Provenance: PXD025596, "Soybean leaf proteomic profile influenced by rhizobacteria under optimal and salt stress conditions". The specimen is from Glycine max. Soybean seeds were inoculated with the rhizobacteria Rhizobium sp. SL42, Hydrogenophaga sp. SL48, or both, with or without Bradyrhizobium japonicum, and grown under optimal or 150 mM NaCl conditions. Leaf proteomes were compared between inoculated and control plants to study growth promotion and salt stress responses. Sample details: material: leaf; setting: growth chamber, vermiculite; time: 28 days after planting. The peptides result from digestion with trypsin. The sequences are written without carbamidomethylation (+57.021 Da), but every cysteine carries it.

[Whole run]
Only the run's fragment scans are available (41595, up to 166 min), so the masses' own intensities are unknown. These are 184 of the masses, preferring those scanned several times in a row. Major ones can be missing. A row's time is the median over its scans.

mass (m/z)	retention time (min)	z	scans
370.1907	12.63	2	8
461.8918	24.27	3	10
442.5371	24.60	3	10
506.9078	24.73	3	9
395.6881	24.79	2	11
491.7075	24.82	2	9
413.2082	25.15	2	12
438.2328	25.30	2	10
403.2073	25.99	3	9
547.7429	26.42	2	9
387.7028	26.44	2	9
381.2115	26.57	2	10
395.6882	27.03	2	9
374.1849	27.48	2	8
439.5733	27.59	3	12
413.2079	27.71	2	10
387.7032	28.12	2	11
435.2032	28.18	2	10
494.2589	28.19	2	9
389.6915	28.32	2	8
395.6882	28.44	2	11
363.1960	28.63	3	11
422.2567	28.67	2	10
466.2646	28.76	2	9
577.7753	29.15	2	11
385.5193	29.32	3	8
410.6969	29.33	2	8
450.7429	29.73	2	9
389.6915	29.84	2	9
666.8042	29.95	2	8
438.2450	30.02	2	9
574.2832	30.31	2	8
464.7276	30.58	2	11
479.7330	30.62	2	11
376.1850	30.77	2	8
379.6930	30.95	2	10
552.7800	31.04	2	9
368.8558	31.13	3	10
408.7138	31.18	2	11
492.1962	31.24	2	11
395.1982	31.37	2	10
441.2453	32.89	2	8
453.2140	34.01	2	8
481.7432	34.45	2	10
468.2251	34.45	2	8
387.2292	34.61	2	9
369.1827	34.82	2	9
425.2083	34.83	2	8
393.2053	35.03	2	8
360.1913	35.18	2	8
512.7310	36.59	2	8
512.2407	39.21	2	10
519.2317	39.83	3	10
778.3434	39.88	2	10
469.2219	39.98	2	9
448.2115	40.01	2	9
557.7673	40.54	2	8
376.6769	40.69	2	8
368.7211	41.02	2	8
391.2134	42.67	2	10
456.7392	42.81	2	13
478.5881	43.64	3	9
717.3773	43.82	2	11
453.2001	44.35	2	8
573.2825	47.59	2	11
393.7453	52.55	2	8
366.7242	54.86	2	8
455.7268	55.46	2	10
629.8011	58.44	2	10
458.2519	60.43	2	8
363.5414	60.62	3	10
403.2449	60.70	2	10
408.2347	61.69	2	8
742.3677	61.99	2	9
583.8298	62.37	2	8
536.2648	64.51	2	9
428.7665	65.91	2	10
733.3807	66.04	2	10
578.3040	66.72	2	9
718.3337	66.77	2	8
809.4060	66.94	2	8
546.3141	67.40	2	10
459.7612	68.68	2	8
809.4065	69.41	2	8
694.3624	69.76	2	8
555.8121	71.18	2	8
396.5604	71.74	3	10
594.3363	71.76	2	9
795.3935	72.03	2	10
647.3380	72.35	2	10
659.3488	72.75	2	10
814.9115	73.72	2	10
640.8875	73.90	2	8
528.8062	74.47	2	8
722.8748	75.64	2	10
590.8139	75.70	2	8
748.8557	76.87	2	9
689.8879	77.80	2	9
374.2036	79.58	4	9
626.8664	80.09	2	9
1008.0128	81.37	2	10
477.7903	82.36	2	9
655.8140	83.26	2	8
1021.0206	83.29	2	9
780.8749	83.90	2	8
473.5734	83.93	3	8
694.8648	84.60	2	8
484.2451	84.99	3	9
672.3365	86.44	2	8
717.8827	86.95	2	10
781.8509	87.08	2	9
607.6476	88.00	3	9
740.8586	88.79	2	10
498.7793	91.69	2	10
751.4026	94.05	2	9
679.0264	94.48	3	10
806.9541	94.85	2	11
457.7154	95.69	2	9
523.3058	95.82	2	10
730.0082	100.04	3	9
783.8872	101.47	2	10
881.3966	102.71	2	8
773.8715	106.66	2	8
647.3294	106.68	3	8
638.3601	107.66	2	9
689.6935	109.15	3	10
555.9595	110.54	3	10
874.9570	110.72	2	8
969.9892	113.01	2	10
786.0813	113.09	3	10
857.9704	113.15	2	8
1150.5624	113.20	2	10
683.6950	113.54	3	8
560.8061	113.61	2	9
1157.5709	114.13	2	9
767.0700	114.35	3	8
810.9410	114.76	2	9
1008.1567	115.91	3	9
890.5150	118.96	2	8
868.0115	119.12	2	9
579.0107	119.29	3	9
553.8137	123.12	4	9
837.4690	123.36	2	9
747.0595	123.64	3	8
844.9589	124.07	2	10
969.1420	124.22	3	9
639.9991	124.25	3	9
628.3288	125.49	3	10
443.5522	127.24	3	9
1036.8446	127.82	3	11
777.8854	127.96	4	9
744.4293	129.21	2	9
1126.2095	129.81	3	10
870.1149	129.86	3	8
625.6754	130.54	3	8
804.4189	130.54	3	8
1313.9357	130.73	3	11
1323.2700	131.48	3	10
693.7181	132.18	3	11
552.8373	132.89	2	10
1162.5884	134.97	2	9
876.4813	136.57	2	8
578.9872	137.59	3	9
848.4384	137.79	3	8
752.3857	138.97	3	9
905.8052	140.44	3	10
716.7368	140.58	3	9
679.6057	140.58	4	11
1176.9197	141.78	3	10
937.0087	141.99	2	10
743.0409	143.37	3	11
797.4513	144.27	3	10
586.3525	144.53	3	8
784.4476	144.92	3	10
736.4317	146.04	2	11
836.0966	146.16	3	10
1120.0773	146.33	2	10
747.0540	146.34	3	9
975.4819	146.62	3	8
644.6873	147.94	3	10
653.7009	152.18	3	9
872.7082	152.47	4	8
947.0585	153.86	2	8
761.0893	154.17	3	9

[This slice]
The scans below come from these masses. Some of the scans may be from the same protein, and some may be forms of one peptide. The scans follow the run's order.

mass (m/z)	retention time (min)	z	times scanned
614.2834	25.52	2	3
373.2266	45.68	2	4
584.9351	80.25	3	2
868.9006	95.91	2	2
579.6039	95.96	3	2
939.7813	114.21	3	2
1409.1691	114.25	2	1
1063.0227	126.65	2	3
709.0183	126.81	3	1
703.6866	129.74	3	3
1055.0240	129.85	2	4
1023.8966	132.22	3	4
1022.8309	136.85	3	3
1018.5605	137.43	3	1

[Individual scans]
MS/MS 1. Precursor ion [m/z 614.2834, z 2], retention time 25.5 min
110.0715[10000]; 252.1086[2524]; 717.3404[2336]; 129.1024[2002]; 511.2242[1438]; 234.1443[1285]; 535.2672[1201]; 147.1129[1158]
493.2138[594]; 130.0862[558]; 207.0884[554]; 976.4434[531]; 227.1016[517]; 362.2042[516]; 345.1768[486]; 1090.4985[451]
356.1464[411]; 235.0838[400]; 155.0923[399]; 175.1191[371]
Candidate: HNSATPEEQSK (confidence 0.99)
Ions assigned: y1+ +K (147.1129) | y2+ +S (234.1443) | y3+ +Q (362.2042) | y6+ +PEE (717.3404) | y10+ (1090.4985) | b2+ +HN (252.1086) | b5+ +SAT (511.2242) | y1-H2O+ (129.1024) | y1-NH3+ (130.0862) | y3-NH3+ (345.1768) | b2-NH3+ (235.0838) | b5-H2O+ (493.2138) | int(PE) (227.1016) | int(PEE) (356.1464) | H immonium (110.0715)

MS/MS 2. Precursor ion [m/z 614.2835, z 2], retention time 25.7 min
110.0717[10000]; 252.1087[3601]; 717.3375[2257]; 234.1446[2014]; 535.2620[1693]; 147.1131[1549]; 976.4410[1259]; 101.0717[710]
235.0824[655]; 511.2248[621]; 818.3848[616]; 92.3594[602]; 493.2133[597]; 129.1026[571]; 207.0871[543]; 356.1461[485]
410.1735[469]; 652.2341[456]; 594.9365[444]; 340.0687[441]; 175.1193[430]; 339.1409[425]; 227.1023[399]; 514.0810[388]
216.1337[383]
Same precursor as scan 1 and at about the same time. Shared peaks include scan 1's b2+, b5+, y1+, y2+ and y6+.
Candidate: HNSATPEEQSK (confidence 0.99)
Ions assigned: y1+ +K (147.1131) | y2+ +S (234.1446) | y6+ (717.3375) | y7+ +T (818.3848) | y9+ +SA (976.4410) | b2+ +HN (252.1087) | b3+ +S (339.1409) | b4+ +A (410.1735) | b5+ +T (511.2248) | y1-H2O+ (129.1026) | y2-H2O+ (216.1337) | b2-NH3+ (235.0824) | b5-H2O+ (493.2133) | int(PE) (227.1023) | int(PEE) (356.1461) | Q immonium (101.0717) | H immonium (110.0717)

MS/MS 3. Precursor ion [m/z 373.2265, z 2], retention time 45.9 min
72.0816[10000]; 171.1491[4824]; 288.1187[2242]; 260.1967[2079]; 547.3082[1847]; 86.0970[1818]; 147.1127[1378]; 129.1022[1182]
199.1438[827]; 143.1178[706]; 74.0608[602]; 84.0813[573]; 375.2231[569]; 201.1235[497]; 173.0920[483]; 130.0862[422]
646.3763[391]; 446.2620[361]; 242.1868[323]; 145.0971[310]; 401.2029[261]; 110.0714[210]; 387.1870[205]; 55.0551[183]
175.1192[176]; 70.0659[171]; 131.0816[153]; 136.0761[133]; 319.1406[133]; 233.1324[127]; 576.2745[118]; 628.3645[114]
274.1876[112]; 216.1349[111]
Candidate: VVTADLK (confidence 0.99)
Ions assigned: y1+ +K (147.1127) | y2+ +L (260.1967) | y3+ +D (375.2231) | y4+ +A (446.2620) | y5+ +T (547.3082) | y6+ +V (646.3763) | b2+ +VV (199.1438) | y1-H2O+ (129.1022) | y1-NH3+ (130.0862) | y2-H2O+ (242.1868) | y6-H2O+ (628.3645) | a2+ (171.1491) | int(TA-CO) (145.0971) | int(TA) (173.0920) | int(VT) (201.1235) | int(TAD) (288.1187) | int(VTAD) (387.1870) | int(TADL) (401.2029) | V immonium (72.0816) | T immonium (74.0608) | K-NH3 immonium (84.0813) | L/I immonium (86.0970)

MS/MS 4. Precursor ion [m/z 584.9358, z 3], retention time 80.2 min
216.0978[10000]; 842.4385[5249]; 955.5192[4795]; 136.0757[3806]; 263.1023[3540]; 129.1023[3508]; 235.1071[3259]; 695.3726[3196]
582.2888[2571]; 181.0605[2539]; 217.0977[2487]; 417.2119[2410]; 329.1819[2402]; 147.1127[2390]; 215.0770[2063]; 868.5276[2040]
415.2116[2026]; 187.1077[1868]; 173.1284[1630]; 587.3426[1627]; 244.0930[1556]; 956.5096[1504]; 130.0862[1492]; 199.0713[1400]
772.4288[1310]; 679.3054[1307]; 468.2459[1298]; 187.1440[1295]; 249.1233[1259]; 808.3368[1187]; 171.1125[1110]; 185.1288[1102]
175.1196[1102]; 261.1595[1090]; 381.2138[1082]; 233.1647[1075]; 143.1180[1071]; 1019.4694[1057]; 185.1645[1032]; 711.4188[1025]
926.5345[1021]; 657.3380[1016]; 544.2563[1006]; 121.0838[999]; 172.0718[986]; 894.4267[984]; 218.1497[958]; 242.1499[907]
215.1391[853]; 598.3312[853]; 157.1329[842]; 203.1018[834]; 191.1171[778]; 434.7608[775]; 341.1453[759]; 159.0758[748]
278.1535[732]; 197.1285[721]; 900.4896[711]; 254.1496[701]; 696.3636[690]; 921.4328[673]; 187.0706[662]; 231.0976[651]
Candidate: FDAGLTESQM(+15.99)IEHMK (confidence 0.99)
Ions assigned: y1+ +K (147.1127) | y2+ +M (278.1535) | y3+ +H (415.2116) | y4+ +E (544.2563) | y5+ +I (657.3380) | y8+ +SQM(+15.99) (1019.4694) | b2+ +FD (263.1023) | y1-H2O+ (129.1023) | y1-NH3+ (130.0862) | a2+ (235.1071)
Likely co-fragmented peptide: SQLFINSYAK, charge 2, m/z 585.81; its peaks: b2+ (216.0978) | y2+ (218.1497) | b3+ (329.1819) | y3+ (381.2138) | y4+ (468.2459) | y5+ (582.2888) | y6+ (695.3726) | y7+ (842.4385) | y8+ (955.5192)

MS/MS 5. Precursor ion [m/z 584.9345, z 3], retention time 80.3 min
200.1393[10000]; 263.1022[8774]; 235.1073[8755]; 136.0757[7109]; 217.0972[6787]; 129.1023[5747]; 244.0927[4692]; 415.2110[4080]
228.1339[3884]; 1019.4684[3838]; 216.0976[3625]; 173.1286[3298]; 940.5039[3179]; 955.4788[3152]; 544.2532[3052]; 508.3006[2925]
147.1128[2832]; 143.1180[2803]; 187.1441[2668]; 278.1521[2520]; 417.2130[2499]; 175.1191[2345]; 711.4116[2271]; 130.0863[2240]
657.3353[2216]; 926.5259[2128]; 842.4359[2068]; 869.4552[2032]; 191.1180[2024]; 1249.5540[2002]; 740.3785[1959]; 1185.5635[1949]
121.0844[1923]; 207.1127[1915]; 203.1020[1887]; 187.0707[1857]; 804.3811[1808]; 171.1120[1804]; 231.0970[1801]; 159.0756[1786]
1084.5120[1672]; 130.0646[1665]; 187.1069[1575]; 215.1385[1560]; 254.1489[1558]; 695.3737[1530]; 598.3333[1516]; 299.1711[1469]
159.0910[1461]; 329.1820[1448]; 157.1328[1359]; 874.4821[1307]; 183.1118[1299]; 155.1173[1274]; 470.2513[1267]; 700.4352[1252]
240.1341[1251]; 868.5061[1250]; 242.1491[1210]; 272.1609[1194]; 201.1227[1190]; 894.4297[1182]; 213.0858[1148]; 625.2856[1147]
Same precursor as scan 4 and at about the same time. The peaks in common include scan 4's b2+, y1+, y2+, y3+, y4+, y5+ and y8+.
Candidate: FDAGLTESQM(+15.99)IEHMK (confidence 0.99)
Ions assigned: y1+ +K (147.1128) | y2+ +M (278.1521) | y3+ +H (415.2110) | y4+ +E (544.2532) | y5+ +I (657.3353) | y6+ +M(+15.99) (804.3811) | y8+ +SQ (1019.4684) | y10+ +TE (1249.5540) | y10++ (625.2856) | b2+ +FD (263.1022) | y1-H2O+ (129.1023) | y1-NH3+ (130.0863) | y6-CH4SO+ (740.3785) | y9-CH4SO+ (1084.5120) | a2+ (235.1073) | int(AGL) (242.1491) | int(DAG) (244.0927) | int(GLT-H2O) (254.1489) | int(GLT) (272.1609)

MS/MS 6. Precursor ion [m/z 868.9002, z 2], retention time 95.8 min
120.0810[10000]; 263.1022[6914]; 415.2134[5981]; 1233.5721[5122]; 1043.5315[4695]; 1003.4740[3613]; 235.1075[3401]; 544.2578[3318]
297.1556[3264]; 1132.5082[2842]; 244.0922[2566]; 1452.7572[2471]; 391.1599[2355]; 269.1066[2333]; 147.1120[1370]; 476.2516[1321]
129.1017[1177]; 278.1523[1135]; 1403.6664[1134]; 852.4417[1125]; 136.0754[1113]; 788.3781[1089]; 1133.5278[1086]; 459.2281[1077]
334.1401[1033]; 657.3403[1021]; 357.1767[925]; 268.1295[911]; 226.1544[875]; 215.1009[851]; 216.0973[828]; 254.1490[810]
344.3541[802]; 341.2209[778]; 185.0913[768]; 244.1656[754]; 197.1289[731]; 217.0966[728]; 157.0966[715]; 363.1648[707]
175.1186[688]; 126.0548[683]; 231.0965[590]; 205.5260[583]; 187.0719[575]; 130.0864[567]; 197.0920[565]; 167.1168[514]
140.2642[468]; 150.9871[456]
Compared with scan 5, the neutral mass is about 16.00 Da lighter. Shared peaks include that scan's b2+, y1+, y2+, y3+, y4+ and y5+. Shifted by that mass: scan 5's y6+ to 788.3781, y8+ to 1003.4740, y10+ to 1233.5721.
Candidate: FDAGLTESQMIEHMK (confidence 0.99)
Ions assigned: y1+ +K (147.1120) | y2+ +M (278.1523) | y3+ +H (415.2134) | y4+ +E (544.2578) | y5+ +I (657.3403) | y6+ +M (788.3781) | y8+ +SQ (1003.4740) | y9+ +E (1132.5082) | y10+ +T (1233.5721) | y12+ +GL (1403.6664) | b2+ +FD (263.1022) | b3+ +A (334.1401) | b4+ +G (391.1599) | y1-H2O+ (129.1017) | y1-NH3+ (130.0864) | a2+ (235.1075) | a4+ (363.1648) | int(DA) (187.0719) | int(SQ) (216.0973) | int(TE) (231.0965) | int(DAG) (244.0922) | int(HM) (269.1066) | int(DAGL) (357.1767) | F immonium (120.0810)

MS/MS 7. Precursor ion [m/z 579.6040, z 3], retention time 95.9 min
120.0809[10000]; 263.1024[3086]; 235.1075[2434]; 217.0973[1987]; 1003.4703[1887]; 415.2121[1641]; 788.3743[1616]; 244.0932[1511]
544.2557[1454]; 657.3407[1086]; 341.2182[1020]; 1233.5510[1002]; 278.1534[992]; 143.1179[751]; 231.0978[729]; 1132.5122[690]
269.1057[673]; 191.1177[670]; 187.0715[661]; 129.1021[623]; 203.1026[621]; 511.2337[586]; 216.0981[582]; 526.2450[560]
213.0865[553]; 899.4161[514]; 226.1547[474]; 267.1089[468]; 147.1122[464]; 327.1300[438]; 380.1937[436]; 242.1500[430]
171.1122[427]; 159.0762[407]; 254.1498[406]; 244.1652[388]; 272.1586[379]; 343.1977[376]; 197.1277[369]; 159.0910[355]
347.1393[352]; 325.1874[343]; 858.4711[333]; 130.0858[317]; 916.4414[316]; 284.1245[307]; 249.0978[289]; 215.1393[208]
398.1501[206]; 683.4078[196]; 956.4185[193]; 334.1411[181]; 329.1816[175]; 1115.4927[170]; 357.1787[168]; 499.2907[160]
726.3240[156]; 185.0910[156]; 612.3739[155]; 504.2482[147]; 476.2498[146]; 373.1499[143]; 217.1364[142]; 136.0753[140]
The same neutral mass as scan 6, in a different charge state and at about the same time. Recurring here: scan 6's y2+, y3+, y4+, y5+, y6+, y8+, y9+ and y10+.
Candidate: FDAGLTESQMIEHMK (confidence 0.99)
Ions assigned: y1+ +K (147.1122) | y2+ +M (278.1534) | y3+ +H (415.2121) | y4+ +E (544.2557) | y5+ +I (657.3407) | y6+ +M (788.3743) | y7+ +Q (916.4414) | y8+ +S (1003.4703) | y9+ +E (1132.5122) | y10+ +T (1233.5510) | b2+ +FD (263.1024) | b3+ +A (334.1411) | b5+ +GL (504.2482) | y1-H2O+ (129.1021) | y1-NH3+ (130.0858) | y4-H2O+ (526.2450) | y7-NH3+ (899.4161) | y9-NH3+ (1115.4927) | b4-H2O+ (373.1499) | a2+ (235.1075) | a5+ (476.2498) | int(GL-CO) (143.1179) | int(DA-CO) (159.0762) | int(GL) (171.1122) | int(DA) (187.0715) | int(TE-CO) (203.1026) | int(TE-H2O) (213.0865) | int(LT) (215.1393) | int(SQ) (216.0981) | int(TE) (231.0978) | int(AGL) (242.1500) | int(DAG) (244.0932) | int(EH-H2O) (249.0978) | int(GLT-H2O) (254.1498) | int(EH) (267.1089) | int(HM) (269.1057) | int(GLT) (272.1586) | int(AGLT) (343.1977) | int(SQM) (347.1393) | int(DAGL) (357.1787) | int(IEH) (380.1937) | int(EHM) (398.1501) | int(MIEH) (511.2337) | F immonium (120.0809)
Likely co-fragmented peptide: VPDAPKPSFLAIASPPK, charge 3, m/z 579.00; its peaks: b2+ (197.1277) | y2+ (244.1652) | y3+ (341.2182) | y5+ (499.2907) | y6+ (612.3739) | y7+ (683.4078)

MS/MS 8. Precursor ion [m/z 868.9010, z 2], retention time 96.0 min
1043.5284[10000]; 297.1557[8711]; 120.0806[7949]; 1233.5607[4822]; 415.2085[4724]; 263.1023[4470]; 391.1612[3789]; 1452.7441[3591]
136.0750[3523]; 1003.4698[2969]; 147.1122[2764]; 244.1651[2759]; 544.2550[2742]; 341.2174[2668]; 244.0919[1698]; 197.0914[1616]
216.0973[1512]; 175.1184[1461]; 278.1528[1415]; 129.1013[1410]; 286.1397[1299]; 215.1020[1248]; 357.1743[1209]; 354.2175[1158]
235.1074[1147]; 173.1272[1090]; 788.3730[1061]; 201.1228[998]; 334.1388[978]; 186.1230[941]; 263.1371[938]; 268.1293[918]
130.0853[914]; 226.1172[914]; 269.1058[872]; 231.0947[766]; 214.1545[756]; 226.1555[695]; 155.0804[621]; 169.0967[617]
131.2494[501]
Same precursor as scan 6 and at about the same time. The peaks in common include that scan's b4+, y1+, y2+, y3+, y4+, y6+, y8+ and y10+.
Candidate: FDAGLTESQMIEHMK (confidence 0.99)
Ions assigned: y1+ +K (147.1122) | y2+ +M (278.1528) | y3+ +H (415.2085) | y4+ +E (544.2550) | y6+ +MI (788.3730) | y8+ +SQ (1003.4698) | y10+ +TE (1233.5607) | b2+ +FD (263.1023) | b3+ +A (334.1388) | b4+ +G (391.1612) | y1-H2O+ (129.1013) | y1-NH3+ (130.0853) | a2+ (235.1074) | int(SQ) (216.0973) | int(DAG) (244.0919) | int(HM) (269.1058) | int(DAGL) (357.1743) | F immonium (120.0806)

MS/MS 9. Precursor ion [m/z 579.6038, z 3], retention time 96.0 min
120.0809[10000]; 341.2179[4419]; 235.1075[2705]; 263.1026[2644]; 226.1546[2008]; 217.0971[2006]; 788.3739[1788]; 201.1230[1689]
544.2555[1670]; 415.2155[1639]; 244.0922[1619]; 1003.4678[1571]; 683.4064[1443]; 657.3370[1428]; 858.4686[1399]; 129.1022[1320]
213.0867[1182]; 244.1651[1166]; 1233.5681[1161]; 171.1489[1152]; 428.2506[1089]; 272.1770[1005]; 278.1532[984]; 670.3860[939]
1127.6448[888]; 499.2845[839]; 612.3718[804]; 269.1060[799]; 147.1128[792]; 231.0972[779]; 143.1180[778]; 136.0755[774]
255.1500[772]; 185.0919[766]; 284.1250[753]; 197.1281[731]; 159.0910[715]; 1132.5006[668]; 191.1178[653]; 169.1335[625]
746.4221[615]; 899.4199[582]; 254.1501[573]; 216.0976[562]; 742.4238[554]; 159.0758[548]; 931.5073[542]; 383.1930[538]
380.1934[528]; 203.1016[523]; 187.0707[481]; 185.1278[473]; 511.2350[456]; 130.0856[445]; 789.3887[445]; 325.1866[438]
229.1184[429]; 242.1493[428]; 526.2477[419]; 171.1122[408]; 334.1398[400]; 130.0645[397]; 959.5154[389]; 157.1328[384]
The same precursor as scan 7 and at about the same time. Shared peaks include scan 7's y2+, y3+, y4+, y5+, y6+, y8+, y9+ and y10+.
Candidate: FDAGLTESQMIEHMK (confidence 0.99)
Ions assigned: y1+ +K (147.1128) | y2+ +M (278.1532) | y3+ +H (415.2155) | y4+ +E (544.2555) | y5+ +I (657.3370) | y6+ +M (788.3739) | y8+ +SQ (1003.4678) | y9+ +E (1132.5006) | y10+ +T (1233.5681) | b2+ +FD (263.1026) | b3+ +A (334.1398) | y1-H2O+ (129.1022) | y1-NH3+ (130.0856) | y4-H2O+ (526.2477) | y7-NH3+ (899.4199) | a2+ (235.1075) | int(GL-CO) (143.1180) | int(DA-CO) (159.0758) | int(GL) (171.1122) | int(DA) (187.0707) | int(TE-CO) (203.1016) | int(TE-H2O) (213.0867) | int(SQ) (216.0976) | int(TE) (231.0972) | int(AGL) (242.1493) | int(DAG) (244.0922) | int(HM) (269.1060) | int(IEH) (380.1934) | int(MIEH) (511.2350) | F immonium (120.0809)
Likely co-fragmented peptide: VPDAPKPSFLAIASPPK, charge 3, m/z 579.00; its peaks: b2+ (197.1281) | y2+ (244.1651) | y3+ (341.2179) | b4+ (383.1930) | y4+ (428.2506) | y5+ (499.2845) | y6+ (612.3718) | y7+ (683.4064) | y11+ (1127.6448)

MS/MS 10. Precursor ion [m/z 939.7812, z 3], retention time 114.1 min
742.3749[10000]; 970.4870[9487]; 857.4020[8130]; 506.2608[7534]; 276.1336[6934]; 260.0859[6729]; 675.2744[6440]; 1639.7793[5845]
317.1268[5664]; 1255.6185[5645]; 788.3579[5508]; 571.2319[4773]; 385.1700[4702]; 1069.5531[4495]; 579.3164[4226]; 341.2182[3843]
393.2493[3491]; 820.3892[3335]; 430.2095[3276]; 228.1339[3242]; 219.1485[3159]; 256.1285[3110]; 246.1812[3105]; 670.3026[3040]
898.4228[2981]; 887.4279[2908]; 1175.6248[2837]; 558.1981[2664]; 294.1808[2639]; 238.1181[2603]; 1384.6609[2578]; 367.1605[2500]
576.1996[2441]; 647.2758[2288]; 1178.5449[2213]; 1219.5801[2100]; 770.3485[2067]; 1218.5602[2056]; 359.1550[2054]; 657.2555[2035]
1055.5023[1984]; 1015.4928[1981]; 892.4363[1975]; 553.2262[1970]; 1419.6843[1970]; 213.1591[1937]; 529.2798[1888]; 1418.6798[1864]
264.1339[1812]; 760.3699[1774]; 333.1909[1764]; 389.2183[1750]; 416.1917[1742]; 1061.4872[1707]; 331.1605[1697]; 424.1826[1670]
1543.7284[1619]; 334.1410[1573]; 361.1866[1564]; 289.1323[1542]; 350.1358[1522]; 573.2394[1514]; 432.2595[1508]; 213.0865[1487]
Candidate: SGDVCGVLVQYPGTEGEVLDYGEFVK (confidence 0.99)
Ions assigned: y2+ +VK (246.1812) | y3+ +F (393.2493) | y5+ +GE (579.3164) | y6+ +Y (742.3749) | y7+ +D (857.4020) | y8+ +L (970.4870) | y9+ +V (1069.5531) | y11+ +GE (1255.6185) | y12+ +E (1384.6609) | y15+ +PGT (1639.7793) | y15++ (820.3892) | b3+ +SGD (260.0859) | b4+ +V (359.1550) | b7+ +CGV (675.2744) | b8+ +L (788.3579) | b9+ +V (887.4279) | b10+ +Q (1015.4928) | b11+ +Y (1178.5449) | b6-H2O+ (558.1981) | b8-H2O+ (770.3485) | a4+ (331.1605) | a7+ (647.2758) | int(VL) (213.1591) | int(VQ) (228.1339) | int(PGT-H2O) (238.1181) | int(PGT) (256.1285) | int(VCG) (317.1268) | int(GEF) (334.1410) | int(LVQ) (341.2182) | int(YGE) (350.1358) | int(PGTE) (385.1700) | int(VCGV) (416.1917) | int(CGVL) (430.2095) | int(PGTEGE) (571.2319)

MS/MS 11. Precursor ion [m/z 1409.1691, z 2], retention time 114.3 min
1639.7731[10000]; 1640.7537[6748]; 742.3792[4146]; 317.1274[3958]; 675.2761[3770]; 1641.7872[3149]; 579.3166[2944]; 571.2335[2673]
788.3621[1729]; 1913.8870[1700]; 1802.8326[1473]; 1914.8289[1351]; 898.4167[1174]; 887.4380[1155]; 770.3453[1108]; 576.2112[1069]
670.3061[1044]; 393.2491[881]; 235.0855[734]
Same neutral mass as scan 10, at another charge and at about the same time. Recurring here: that scan's b7+, b8+, b9+, y3+, y5+, y6+ and y15+.
Candidate: SGDVCGVLVQYPGTEGEVLDYGEFVK (confidence 0.90)
Ions assigned: y3+ +FVK (393.2491) | y5+ +GE (579.3166) | y6+ +Y (742.3792) | y15+ (1639.7731) | y16+ +Y (1802.8326) | b6+ (576.2112) | b7+ +V (675.2761) | b8+ +L (788.3621) | b9+ +V (887.4380) | y17-NH3+ (1913.8870) | b8-H2O+ (770.3453) | int(VCG) (317.1274) | int(PGTEGE) (571.2335)

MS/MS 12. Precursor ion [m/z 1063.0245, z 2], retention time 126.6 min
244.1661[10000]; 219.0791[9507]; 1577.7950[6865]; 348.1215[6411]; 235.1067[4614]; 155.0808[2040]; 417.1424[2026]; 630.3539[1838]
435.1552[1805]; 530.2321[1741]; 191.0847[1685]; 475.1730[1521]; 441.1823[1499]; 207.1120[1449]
Candidate: M(+15.99)AESIGFESLDSLVDATVPK (confidence 0.90)
Ions assigned: y2+ +PK (244.1661) | y6+ (630.3539) | y15+ (1577.7950) | b2+ +M(+15.99)A (219.0791) | b3+ +E (348.1215) | b4+ +S (435.1552) | b2-CH4SO+ (155.0808) | b4-H2O+ (417.1424) | b5-H2O+ (530.2321) | a2+ (191.0847)

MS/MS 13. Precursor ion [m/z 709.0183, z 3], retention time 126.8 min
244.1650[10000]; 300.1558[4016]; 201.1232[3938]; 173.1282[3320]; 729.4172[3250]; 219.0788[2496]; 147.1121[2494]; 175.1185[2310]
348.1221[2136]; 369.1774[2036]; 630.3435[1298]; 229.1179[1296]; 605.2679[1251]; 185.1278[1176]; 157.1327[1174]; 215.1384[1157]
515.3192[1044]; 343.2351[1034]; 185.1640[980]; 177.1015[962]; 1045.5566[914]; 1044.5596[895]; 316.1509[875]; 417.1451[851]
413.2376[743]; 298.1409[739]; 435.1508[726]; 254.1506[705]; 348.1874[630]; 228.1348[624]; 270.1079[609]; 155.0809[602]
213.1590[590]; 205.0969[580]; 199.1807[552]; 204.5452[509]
The same neutral mass as scan 12, in a different charge state and at about the same time. The peaks in common include that scan's b2+, b3+, b4+, y2+ and y6+.
Candidate: M(+15.99)AESIGFESLDSLVDATVPK (confidence 0.99)
Ions assigned: y1+ +K (147.1121) | y2+ +P (244.1650) | y3+ +V (343.2351) | y5+ +AT (515.3192) | y6+ +D (630.3435) | y7+ +V (729.4172) | y10+ +DSL (1044.5596) | b2+ +M(+15.99)A (219.0788) | b3+ +E (348.1221) | b4+ +S (435.1508) | b6+ +IG (605.2679) | y8-NH3++ (413.2376) | b2-CH4SO+ (155.0809) | b4-H2O+ (417.1451) | int(SI-CO) (173.1282) | int(GF-CO) (177.1015) | int(LV-CO) (185.1640) | int(SI) (201.1232) | int(GF) (205.0969) | int(LV) (213.1590) | int(LD) (229.1179) | int(SLD-H2O) (298.1409) | int(SLD) (316.1509) | y10+ isotope (1045.5566)

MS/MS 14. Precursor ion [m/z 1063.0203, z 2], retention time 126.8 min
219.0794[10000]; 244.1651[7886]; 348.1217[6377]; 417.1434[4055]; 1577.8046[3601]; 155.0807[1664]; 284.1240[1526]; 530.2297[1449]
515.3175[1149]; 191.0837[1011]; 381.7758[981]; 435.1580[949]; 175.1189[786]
Same neutral mass as scan 13, at another charge and at about the same time. Recurring here: scan 13's b2+, b3+, b4+, y2+ and y5+.
Candidate: M(+15.99)AESIGFESLDSLVDATVPK (confidence 0.90)
Ions assigned: y2+ +PK (244.1651) | y5+ +ATV (515.3175) | y15+ (1577.8046) | b2+ +M(+15.99)A (219.0794) | b3+ +E (348.1217) | b4+ +S (435.1580) | b2-CH4SO+ (155.0807) | b3-CH4SO+ (284.1240) | b4-H2O+ (417.1434) | b5-H2O+ (530.2297) | a2+ (191.0837)

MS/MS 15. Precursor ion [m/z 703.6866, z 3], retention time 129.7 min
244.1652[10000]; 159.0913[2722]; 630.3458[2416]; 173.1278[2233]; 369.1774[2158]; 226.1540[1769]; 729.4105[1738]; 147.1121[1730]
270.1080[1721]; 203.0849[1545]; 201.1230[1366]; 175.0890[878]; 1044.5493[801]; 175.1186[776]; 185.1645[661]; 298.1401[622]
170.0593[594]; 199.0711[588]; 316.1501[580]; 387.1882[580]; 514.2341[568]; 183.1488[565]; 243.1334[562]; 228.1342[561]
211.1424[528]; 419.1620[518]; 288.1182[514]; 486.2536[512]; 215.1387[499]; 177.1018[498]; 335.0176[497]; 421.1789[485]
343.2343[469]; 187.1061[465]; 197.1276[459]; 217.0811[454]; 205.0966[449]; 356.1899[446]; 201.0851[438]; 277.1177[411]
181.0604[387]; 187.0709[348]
Against scan 14, the neutral mass is about 15.99 Da lighter. Shared peaks include scan 14's y2+. Shifted by that mass: scan 14's b2+ to 203.0849, b4+ to 419.1620.
Candidate: MAESIGFESLDSLVDATVPK (confidence 0.90)
Ions assigned: y1+ +K (147.1121) | y2+ +P (244.1652) | y3+ +V (343.2343) | y6+ +DAT (630.3458) | y7+ +V (729.4105) | y10+ +DSL (1044.5493) | b2+ +MA (203.0849) | b4+ +ES (419.1620) | y2-H2O+ (226.1540) | b5-H2O+ (514.2341) | a2+ (175.0890) | int(SI-CO) (173.1278) | int(GF-CO) (177.1018) | int(DA) (187.0709) | int(VP) (197.1276) | int(ES-H2O) (199.0711) | int(AE) (201.0851) | int(SI) (201.1230) | int(GF) (205.0966) | int(ES) (217.0811) | int(AES-H2O) (270.1080) | int(FE) (277.1177) | int(AES) (288.1182) | int(SLD-H2O) (298.1401) | int(SLD) (316.1501) | int(ESIG) (387.1882)

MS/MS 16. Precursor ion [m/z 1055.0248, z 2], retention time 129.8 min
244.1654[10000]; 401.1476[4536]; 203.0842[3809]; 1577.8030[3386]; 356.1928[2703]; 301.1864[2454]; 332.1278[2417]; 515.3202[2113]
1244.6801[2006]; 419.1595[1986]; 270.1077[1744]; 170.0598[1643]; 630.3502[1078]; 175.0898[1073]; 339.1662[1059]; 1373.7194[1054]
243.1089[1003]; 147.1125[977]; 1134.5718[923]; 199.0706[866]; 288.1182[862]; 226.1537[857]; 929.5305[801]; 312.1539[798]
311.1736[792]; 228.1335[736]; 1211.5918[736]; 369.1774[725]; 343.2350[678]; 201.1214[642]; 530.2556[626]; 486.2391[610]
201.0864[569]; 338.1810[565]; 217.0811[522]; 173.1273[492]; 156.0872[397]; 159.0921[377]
Same neutral mass as scan 15, at another charge and at about the same time. Recurring here: that scan's b2+, b4+, y1+, y2+, y3+ and y6+.
Candidate: MAESIGFESLDSLVDATVPK (confidence 0.99)
Ions assigned: y1+ +K (147.1125) | y2+ +P (244.1654) | y3+ +V (343.2350) | y5+ +AT (515.3202) | y6+ +D (630.3502) | y9+ +SLV (929.5305) | y12+ +SLD (1244.6801) | y13+ +E (1373.7194) | y15+ +GF (1577.8030) | b2+ +MA (203.0842) | b3+ +E (332.1278) | b4+ +S (419.1595) | y2-H2O+ (226.1537) | b4-H2O+ (401.1476) | a2+ (175.0898) | int(SI-CO) (173.1273) | int(ES-H2O) (199.0706) | int(AE) (201.0864) | int(SI) (201.1214) | int(ES) (217.0811) | int(AES-H2O) (270.1077) | int(AES) (288.1182)

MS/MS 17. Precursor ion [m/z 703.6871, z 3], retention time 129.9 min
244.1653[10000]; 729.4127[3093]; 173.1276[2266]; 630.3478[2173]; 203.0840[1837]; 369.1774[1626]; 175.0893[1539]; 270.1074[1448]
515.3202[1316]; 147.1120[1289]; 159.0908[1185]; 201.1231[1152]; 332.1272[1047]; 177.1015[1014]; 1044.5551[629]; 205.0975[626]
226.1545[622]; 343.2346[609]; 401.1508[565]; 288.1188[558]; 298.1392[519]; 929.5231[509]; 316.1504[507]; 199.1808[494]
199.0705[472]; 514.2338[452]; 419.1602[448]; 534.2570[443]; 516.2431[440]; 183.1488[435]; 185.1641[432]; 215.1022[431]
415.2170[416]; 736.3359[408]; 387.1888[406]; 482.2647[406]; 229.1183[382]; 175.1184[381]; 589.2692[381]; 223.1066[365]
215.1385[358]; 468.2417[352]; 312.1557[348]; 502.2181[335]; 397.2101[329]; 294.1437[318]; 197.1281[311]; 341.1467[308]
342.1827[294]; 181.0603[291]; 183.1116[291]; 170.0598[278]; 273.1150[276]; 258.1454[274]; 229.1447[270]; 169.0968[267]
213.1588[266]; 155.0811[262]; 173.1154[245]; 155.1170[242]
Same precursor as scan 15 and at about the same time. Recurring here: scan 15's b2+, b4+, y1+, y2+, y3+, y6+, y7+ and y10+.
Candidate: MAESIGFESLDSLVDATVPK (confidence 0.99)
Ions assigned: y1+ +K (147.1120) | y2+ +P (244.1653) | y3+ +V (343.2346) | y5+ +AT (515.3202) | y6+ +D (630.3478) | y7+ +V (729.4127) | y9+ +SL (929.5231) | y10+ +D (1044.5551) | b2+ +MA (203.0840) | b3+ +E (332.1272) | b4+ +S (419.1602) | b6+ +IG (589.2692) | b7+ +F (736.3359) | y2-H2O+ (226.1545) | b4-H2O+ (401.1508) | b5-H2O+ (514.2338) | a2+ (175.0893) | int(SI-CO) (173.1276) | int(GF-CO) (177.1015) | int(SI-H2O) (183.1116) | int(LV-CO) (185.1641) | int(VP) (197.1281) | int(SI) (201.1231) | int(GF) (205.0975) | int(LV) (213.1588) | int(VD) (215.1022) | int(LD) (229.1183) | int(SIG) (258.1454) | int(AES-H2O) (270.1074) | int(AES) (288.1188) | int(SLD-H2O) (298.1392) | int(SLD) (316.1504) | int(ESIG) (387.1888) | int(DSLV) (415.2170)

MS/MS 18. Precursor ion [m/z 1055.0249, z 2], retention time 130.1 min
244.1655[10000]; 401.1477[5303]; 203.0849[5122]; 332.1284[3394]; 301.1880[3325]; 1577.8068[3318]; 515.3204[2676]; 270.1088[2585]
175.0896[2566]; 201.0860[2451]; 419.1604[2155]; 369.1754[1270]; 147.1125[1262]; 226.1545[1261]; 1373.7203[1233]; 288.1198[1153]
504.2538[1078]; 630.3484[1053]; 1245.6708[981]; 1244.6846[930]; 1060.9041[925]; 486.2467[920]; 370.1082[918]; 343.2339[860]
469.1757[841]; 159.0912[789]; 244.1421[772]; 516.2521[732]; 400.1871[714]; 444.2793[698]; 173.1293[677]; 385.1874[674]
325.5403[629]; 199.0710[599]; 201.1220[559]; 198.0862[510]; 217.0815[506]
Same precursor as scan 16 and at about the same time. The peaks in common include scan 16's y1+, y2+, y3+, y5+, y6+, y12+, y13+ and y15+.
Candidate: MAESIGFESLDSLVDATVPK (confidence 0.99)
Ions assigned: y1+ +K (147.1125) | y2+ +P (244.1655) | y3+ +V (343.2339) | y4+ +T (444.2793) | y5+ +A (515.3204) | y6+ +D (630.3484) | y12+ (1244.6846) | y13+ +E (1373.7203) | y15+ +GF (1577.8068) | b2+ +MA (203.0849) | b3+ +E (332.1284) | b4+ +S (419.1604) | y2-H2O+ (226.1545) | b4-H2O+ (401.1477) | a2+ (175.0896) | int(SI-CO) (173.1293) | int(ES-H2O) (199.0710) | int(AE) (201.0860) | int(SI) (201.1220) | int(ES) (217.0815) | int(AES-H2O) (270.1088) | int(AES) (288.1198)

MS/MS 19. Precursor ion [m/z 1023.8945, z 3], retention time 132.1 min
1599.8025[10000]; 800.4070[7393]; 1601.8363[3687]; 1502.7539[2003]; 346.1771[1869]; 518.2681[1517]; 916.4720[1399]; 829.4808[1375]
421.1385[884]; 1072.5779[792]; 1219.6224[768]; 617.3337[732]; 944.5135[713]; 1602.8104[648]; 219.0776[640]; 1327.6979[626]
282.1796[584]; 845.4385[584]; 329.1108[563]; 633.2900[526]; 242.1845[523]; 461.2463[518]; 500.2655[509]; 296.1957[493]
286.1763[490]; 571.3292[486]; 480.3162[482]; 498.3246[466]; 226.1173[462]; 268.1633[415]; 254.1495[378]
Candidate: VVM(+15.99)ASDLLALTVLKPPGEFGADIVVGSAQR (confidence 0.90)
Ions assigned: y4+ (461.2463) | y5+ +G (518.2681) | y6+ +V (617.3337) | y8+ +IV (829.4808) | y9+ +D (944.5135) | y11+ +GA (1072.5779) | y12+ +F (1219.6224) | y15+ +PGE (1502.7539) | y16+ +P (1599.8025) | y16++ (800.4070) | b3+ +VVM(+15.99) (346.1771) | b8+ (845.4385) | b9+ +A (916.4720) | b3-CH4SO+ (282.1796) | int(M(+15.99)A) (219.0776) | int(LK) (242.1845) | int(ALT-H2O) (268.1633) | int(ALT) (286.1763) | int(M(+15.99)ASD) (421.1385)

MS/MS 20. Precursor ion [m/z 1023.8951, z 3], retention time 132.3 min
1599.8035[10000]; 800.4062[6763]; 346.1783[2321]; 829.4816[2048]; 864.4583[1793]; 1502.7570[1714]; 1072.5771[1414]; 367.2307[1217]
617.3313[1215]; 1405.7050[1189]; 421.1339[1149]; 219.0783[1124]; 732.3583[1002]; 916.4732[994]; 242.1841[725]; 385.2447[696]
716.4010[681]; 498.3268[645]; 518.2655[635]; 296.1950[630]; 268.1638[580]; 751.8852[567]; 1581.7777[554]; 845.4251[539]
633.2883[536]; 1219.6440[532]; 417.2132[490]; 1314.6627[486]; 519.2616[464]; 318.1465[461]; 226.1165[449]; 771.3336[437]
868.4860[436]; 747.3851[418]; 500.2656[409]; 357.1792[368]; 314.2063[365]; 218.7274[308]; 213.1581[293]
The same precursor as scan 19 and at about the same time. Recurring here: that scan's y5+, y6+, y8+, y11+, y12+, y15+, y16+ and y16++.
Candidate: VVM(+15.99)ASDLLALTVLKPPGEFGADIVVGSAQR (confidence 0.90)
Ions assigned: y5+ (518.2655) | y6+ +V (617.3313) | y7+ +V (716.4010) | y8+ +I (829.4816) | y11+ +GAD (1072.5771) | y12+ +F (1219.6440) | y14+ +GE (1405.7050) | y15+ +P (1502.7570) | y15++ (751.8852) | y16+ +P (1599.8035) | y16++ (800.4062) | y17++ +K (864.4583) | b3+ +VVM(+15.99) (346.1783) | b4+ +A (417.2132) | b7+ +SDL (732.3583) | b9+ +LA (916.4732) | y5-H2O+ (500.2656) | y16-H2O+ (1581.7777) | int(VL) (213.1581) | int(M(+15.99)A) (219.0783) | int(LK) (242.1841) | int(LTV-H2O) (296.1950) | int(LTV) (314.2063) | int(VM(+15.99)A) (318.1465) | int(ALTV) (385.2447) | int(M(+15.99)ASD) (421.1339)

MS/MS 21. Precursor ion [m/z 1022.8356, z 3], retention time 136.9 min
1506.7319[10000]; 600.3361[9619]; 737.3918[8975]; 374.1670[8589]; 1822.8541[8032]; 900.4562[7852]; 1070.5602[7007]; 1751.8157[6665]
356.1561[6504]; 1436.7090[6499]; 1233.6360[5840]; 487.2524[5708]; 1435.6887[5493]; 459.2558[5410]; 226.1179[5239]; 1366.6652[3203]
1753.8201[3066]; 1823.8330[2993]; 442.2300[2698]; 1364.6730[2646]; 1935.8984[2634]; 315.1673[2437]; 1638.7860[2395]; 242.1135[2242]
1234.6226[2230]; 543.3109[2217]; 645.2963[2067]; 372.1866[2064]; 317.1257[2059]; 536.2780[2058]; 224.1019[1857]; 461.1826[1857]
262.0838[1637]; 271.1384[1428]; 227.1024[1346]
Candidate: ATSNICTAQALLANMAAMYAVYHGPEGLK (confidence 0.90)
Ions assigned: y5+ (543.3109) | y6+ +G (600.3361) | y7+ +H (737.3918) | y8+ +Y (900.4562) | y10+ +AV (1070.5602) | y11+ +Y (1233.6360) | y12+ +M (1364.6730) | y13+ +A (1435.6887) | y14+ +A (1506.7319) | y16+ +NM (1751.8157) | y17+ +A (1822.8541) | b4+ (374.1670) | b5+ +I (487.2524) | b3-H2O+ (242.1135) | b4-H2O+ (356.1561) | a5+ (459.2558) | int(PE) (227.1024) | int(CT) (262.0838) | int(AQA) (271.1384) | int(SNI) (315.1673) | int(ANM) (317.1257) | int(TAQA) (372.1866) | int(CTAQ) (461.1826)

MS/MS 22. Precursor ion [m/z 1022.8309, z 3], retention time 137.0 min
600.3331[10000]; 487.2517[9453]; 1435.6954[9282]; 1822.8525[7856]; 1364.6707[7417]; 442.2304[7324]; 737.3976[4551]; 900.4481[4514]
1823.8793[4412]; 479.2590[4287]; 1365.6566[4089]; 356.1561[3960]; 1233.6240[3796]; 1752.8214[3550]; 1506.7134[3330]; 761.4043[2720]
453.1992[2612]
The same precursor as scan 21 and at about the same time. Recurring here: that scan's y6+, y7+, y8+, y11+, y12+, y13+, y14+ and y17+.
Candidate: ATSNICTAQALLANMAAMYAVYHGPEGLK (confidence 0.90)
Ions assigned: y6+ (600.3331) | y7+ +H (737.3976) | y8+ +Y (900.4481) | y11+ +YAV (1233.6240) | y12+ +M (1364.6707) | y13+ +A (1435.6954) | y14+ +A (1506.7134) | y17+ +ANM (1822.8525) | b5+ (487.2517) | b4-H2O+ (356.1561)

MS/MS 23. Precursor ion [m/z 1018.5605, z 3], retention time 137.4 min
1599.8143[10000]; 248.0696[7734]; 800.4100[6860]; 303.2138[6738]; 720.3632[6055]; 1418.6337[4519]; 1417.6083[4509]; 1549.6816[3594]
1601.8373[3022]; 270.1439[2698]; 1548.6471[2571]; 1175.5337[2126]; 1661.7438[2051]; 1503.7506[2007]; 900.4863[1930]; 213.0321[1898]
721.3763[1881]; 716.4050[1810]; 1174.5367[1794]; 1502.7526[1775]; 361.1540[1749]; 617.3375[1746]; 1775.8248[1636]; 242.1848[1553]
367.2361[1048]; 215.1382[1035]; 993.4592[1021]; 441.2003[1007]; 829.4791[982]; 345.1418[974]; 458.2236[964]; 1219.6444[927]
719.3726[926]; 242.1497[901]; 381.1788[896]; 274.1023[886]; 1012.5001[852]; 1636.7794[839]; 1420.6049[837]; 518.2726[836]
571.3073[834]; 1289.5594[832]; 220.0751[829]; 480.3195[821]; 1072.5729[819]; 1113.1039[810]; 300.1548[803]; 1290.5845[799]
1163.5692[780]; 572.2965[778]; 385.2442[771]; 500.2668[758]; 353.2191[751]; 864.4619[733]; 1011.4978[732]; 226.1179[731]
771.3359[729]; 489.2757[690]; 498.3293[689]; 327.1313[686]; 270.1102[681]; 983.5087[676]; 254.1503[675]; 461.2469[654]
Compared with scan 19, this peptide measures about 16.00 Da lighter. Shared peaks include that scan's y4+, y5+, y6+, y11+, y12+, y15+, y16+ and y16++. Moved by the same mass: scan 19's b9+ to 900.4863.
Candidate: VVMASDLLALTVLKPPGEFGADIVVGSAQR (confidence 0.90)
Ions assigned: y4+ (461.2469) | y5+ +G (518.2726) | y6+ +V (617.3375) | y7+ +V (716.4050) | y11+ (1072.5729) | y12+ +F (1219.6444) | y15+ +PGE (1502.7526) | y16+ +P (1599.8143) | y16++ (800.4100) | y17++ +K (864.4619) | b9+ (900.4863) | b22++ (1113.1039) | int(ASD) (274.1023) | int(ADI) (300.1548) | int(PPGE) (381.1788) | int(ALTV) (385.2442) | y15+ isotope (1503.7506)
Likely co-fragmented peptide: SCISEGAIIEDTLLMGADYYETEADKR, charge 3, m/z 1017.46; its peaks: b2+ (248.0696) | y2+ (303.2138) | b3+ (361.1540) | y4+ (489.2757) | y6+ (719.3726) | y9+ (1174.5367) | y10+ (1289.5594) | y14+ (1661.7438)

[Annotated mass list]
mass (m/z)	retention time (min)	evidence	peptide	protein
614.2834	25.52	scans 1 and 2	HNSATPEEQSK	Glycine cleavage system P protein (I1MXB1)
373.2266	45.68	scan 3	VVTADLK	Glycine cleavage system P protein (I1MXB1)
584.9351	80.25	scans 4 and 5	FDAGLTESQM(+15.99)IEHMK	Glycine cleavage system P protein (I1MXB1)
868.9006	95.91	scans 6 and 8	FDAGLTESQMIEHMK	Glycine cleavage system P protein (I1MXB1)
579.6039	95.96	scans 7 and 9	FDAGLTESQMIEHMK	Glycine cleavage system P protein (I1MXB1)
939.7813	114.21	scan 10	SGDVCGVLVQYPGTEGEVLDYGEFVK	Glycine cleavage system P protein (I1MXB1)
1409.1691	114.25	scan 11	SGDVCGVLVQYPGTEGEVLDYGEFVK	Glycine cleavage system P protein (I1MXB1)
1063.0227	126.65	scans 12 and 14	M(+15.99)AESIGFESLDSLVDATVPK	Glycine cleavage system P protein (I1MXB1)
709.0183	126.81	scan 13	M(+15.99)AESIGFESLDSLVDATVPK	Glycine cleavage system P protein (I1MXB1)
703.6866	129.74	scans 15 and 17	MAESIGFESLDSLVDATVPK	Glycine cleavage system P protein (I1MXB1)
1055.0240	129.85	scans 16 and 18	MAESIGFESLDSLVDATVPK	Glycine cleavage system P protein (I1MXB1)
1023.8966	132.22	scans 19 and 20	VVM(+15.99)ASDLLALTVLKPPGEFGADIVVGSAQR	Glycine cleavage system P protein (I1MXB1)
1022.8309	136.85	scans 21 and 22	ATSNICTAQALLANMAAMYAVYHGPEGLK	Glycine cleavage system P protein (I1MXB1)
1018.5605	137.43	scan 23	VVMASDLLALTVLKPPGEFGADIVVGSAQR	Glycine cleavage system P protein (I1MXB1)

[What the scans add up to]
- Scans 1, 2, 3, 4, 5, 6, 7, 8, 9, 10, 11, 12, 13, 14, 15, 16, 17, 18, 19, 20, 21, 22 and 23: 7 peptides of Glycine cleavage system P protein (LOC100777528, I1MXB1). These scans cover residues 100-130, 142-156, 281-287, 293-318, 327-356 and 414-442 of its 1056 residues.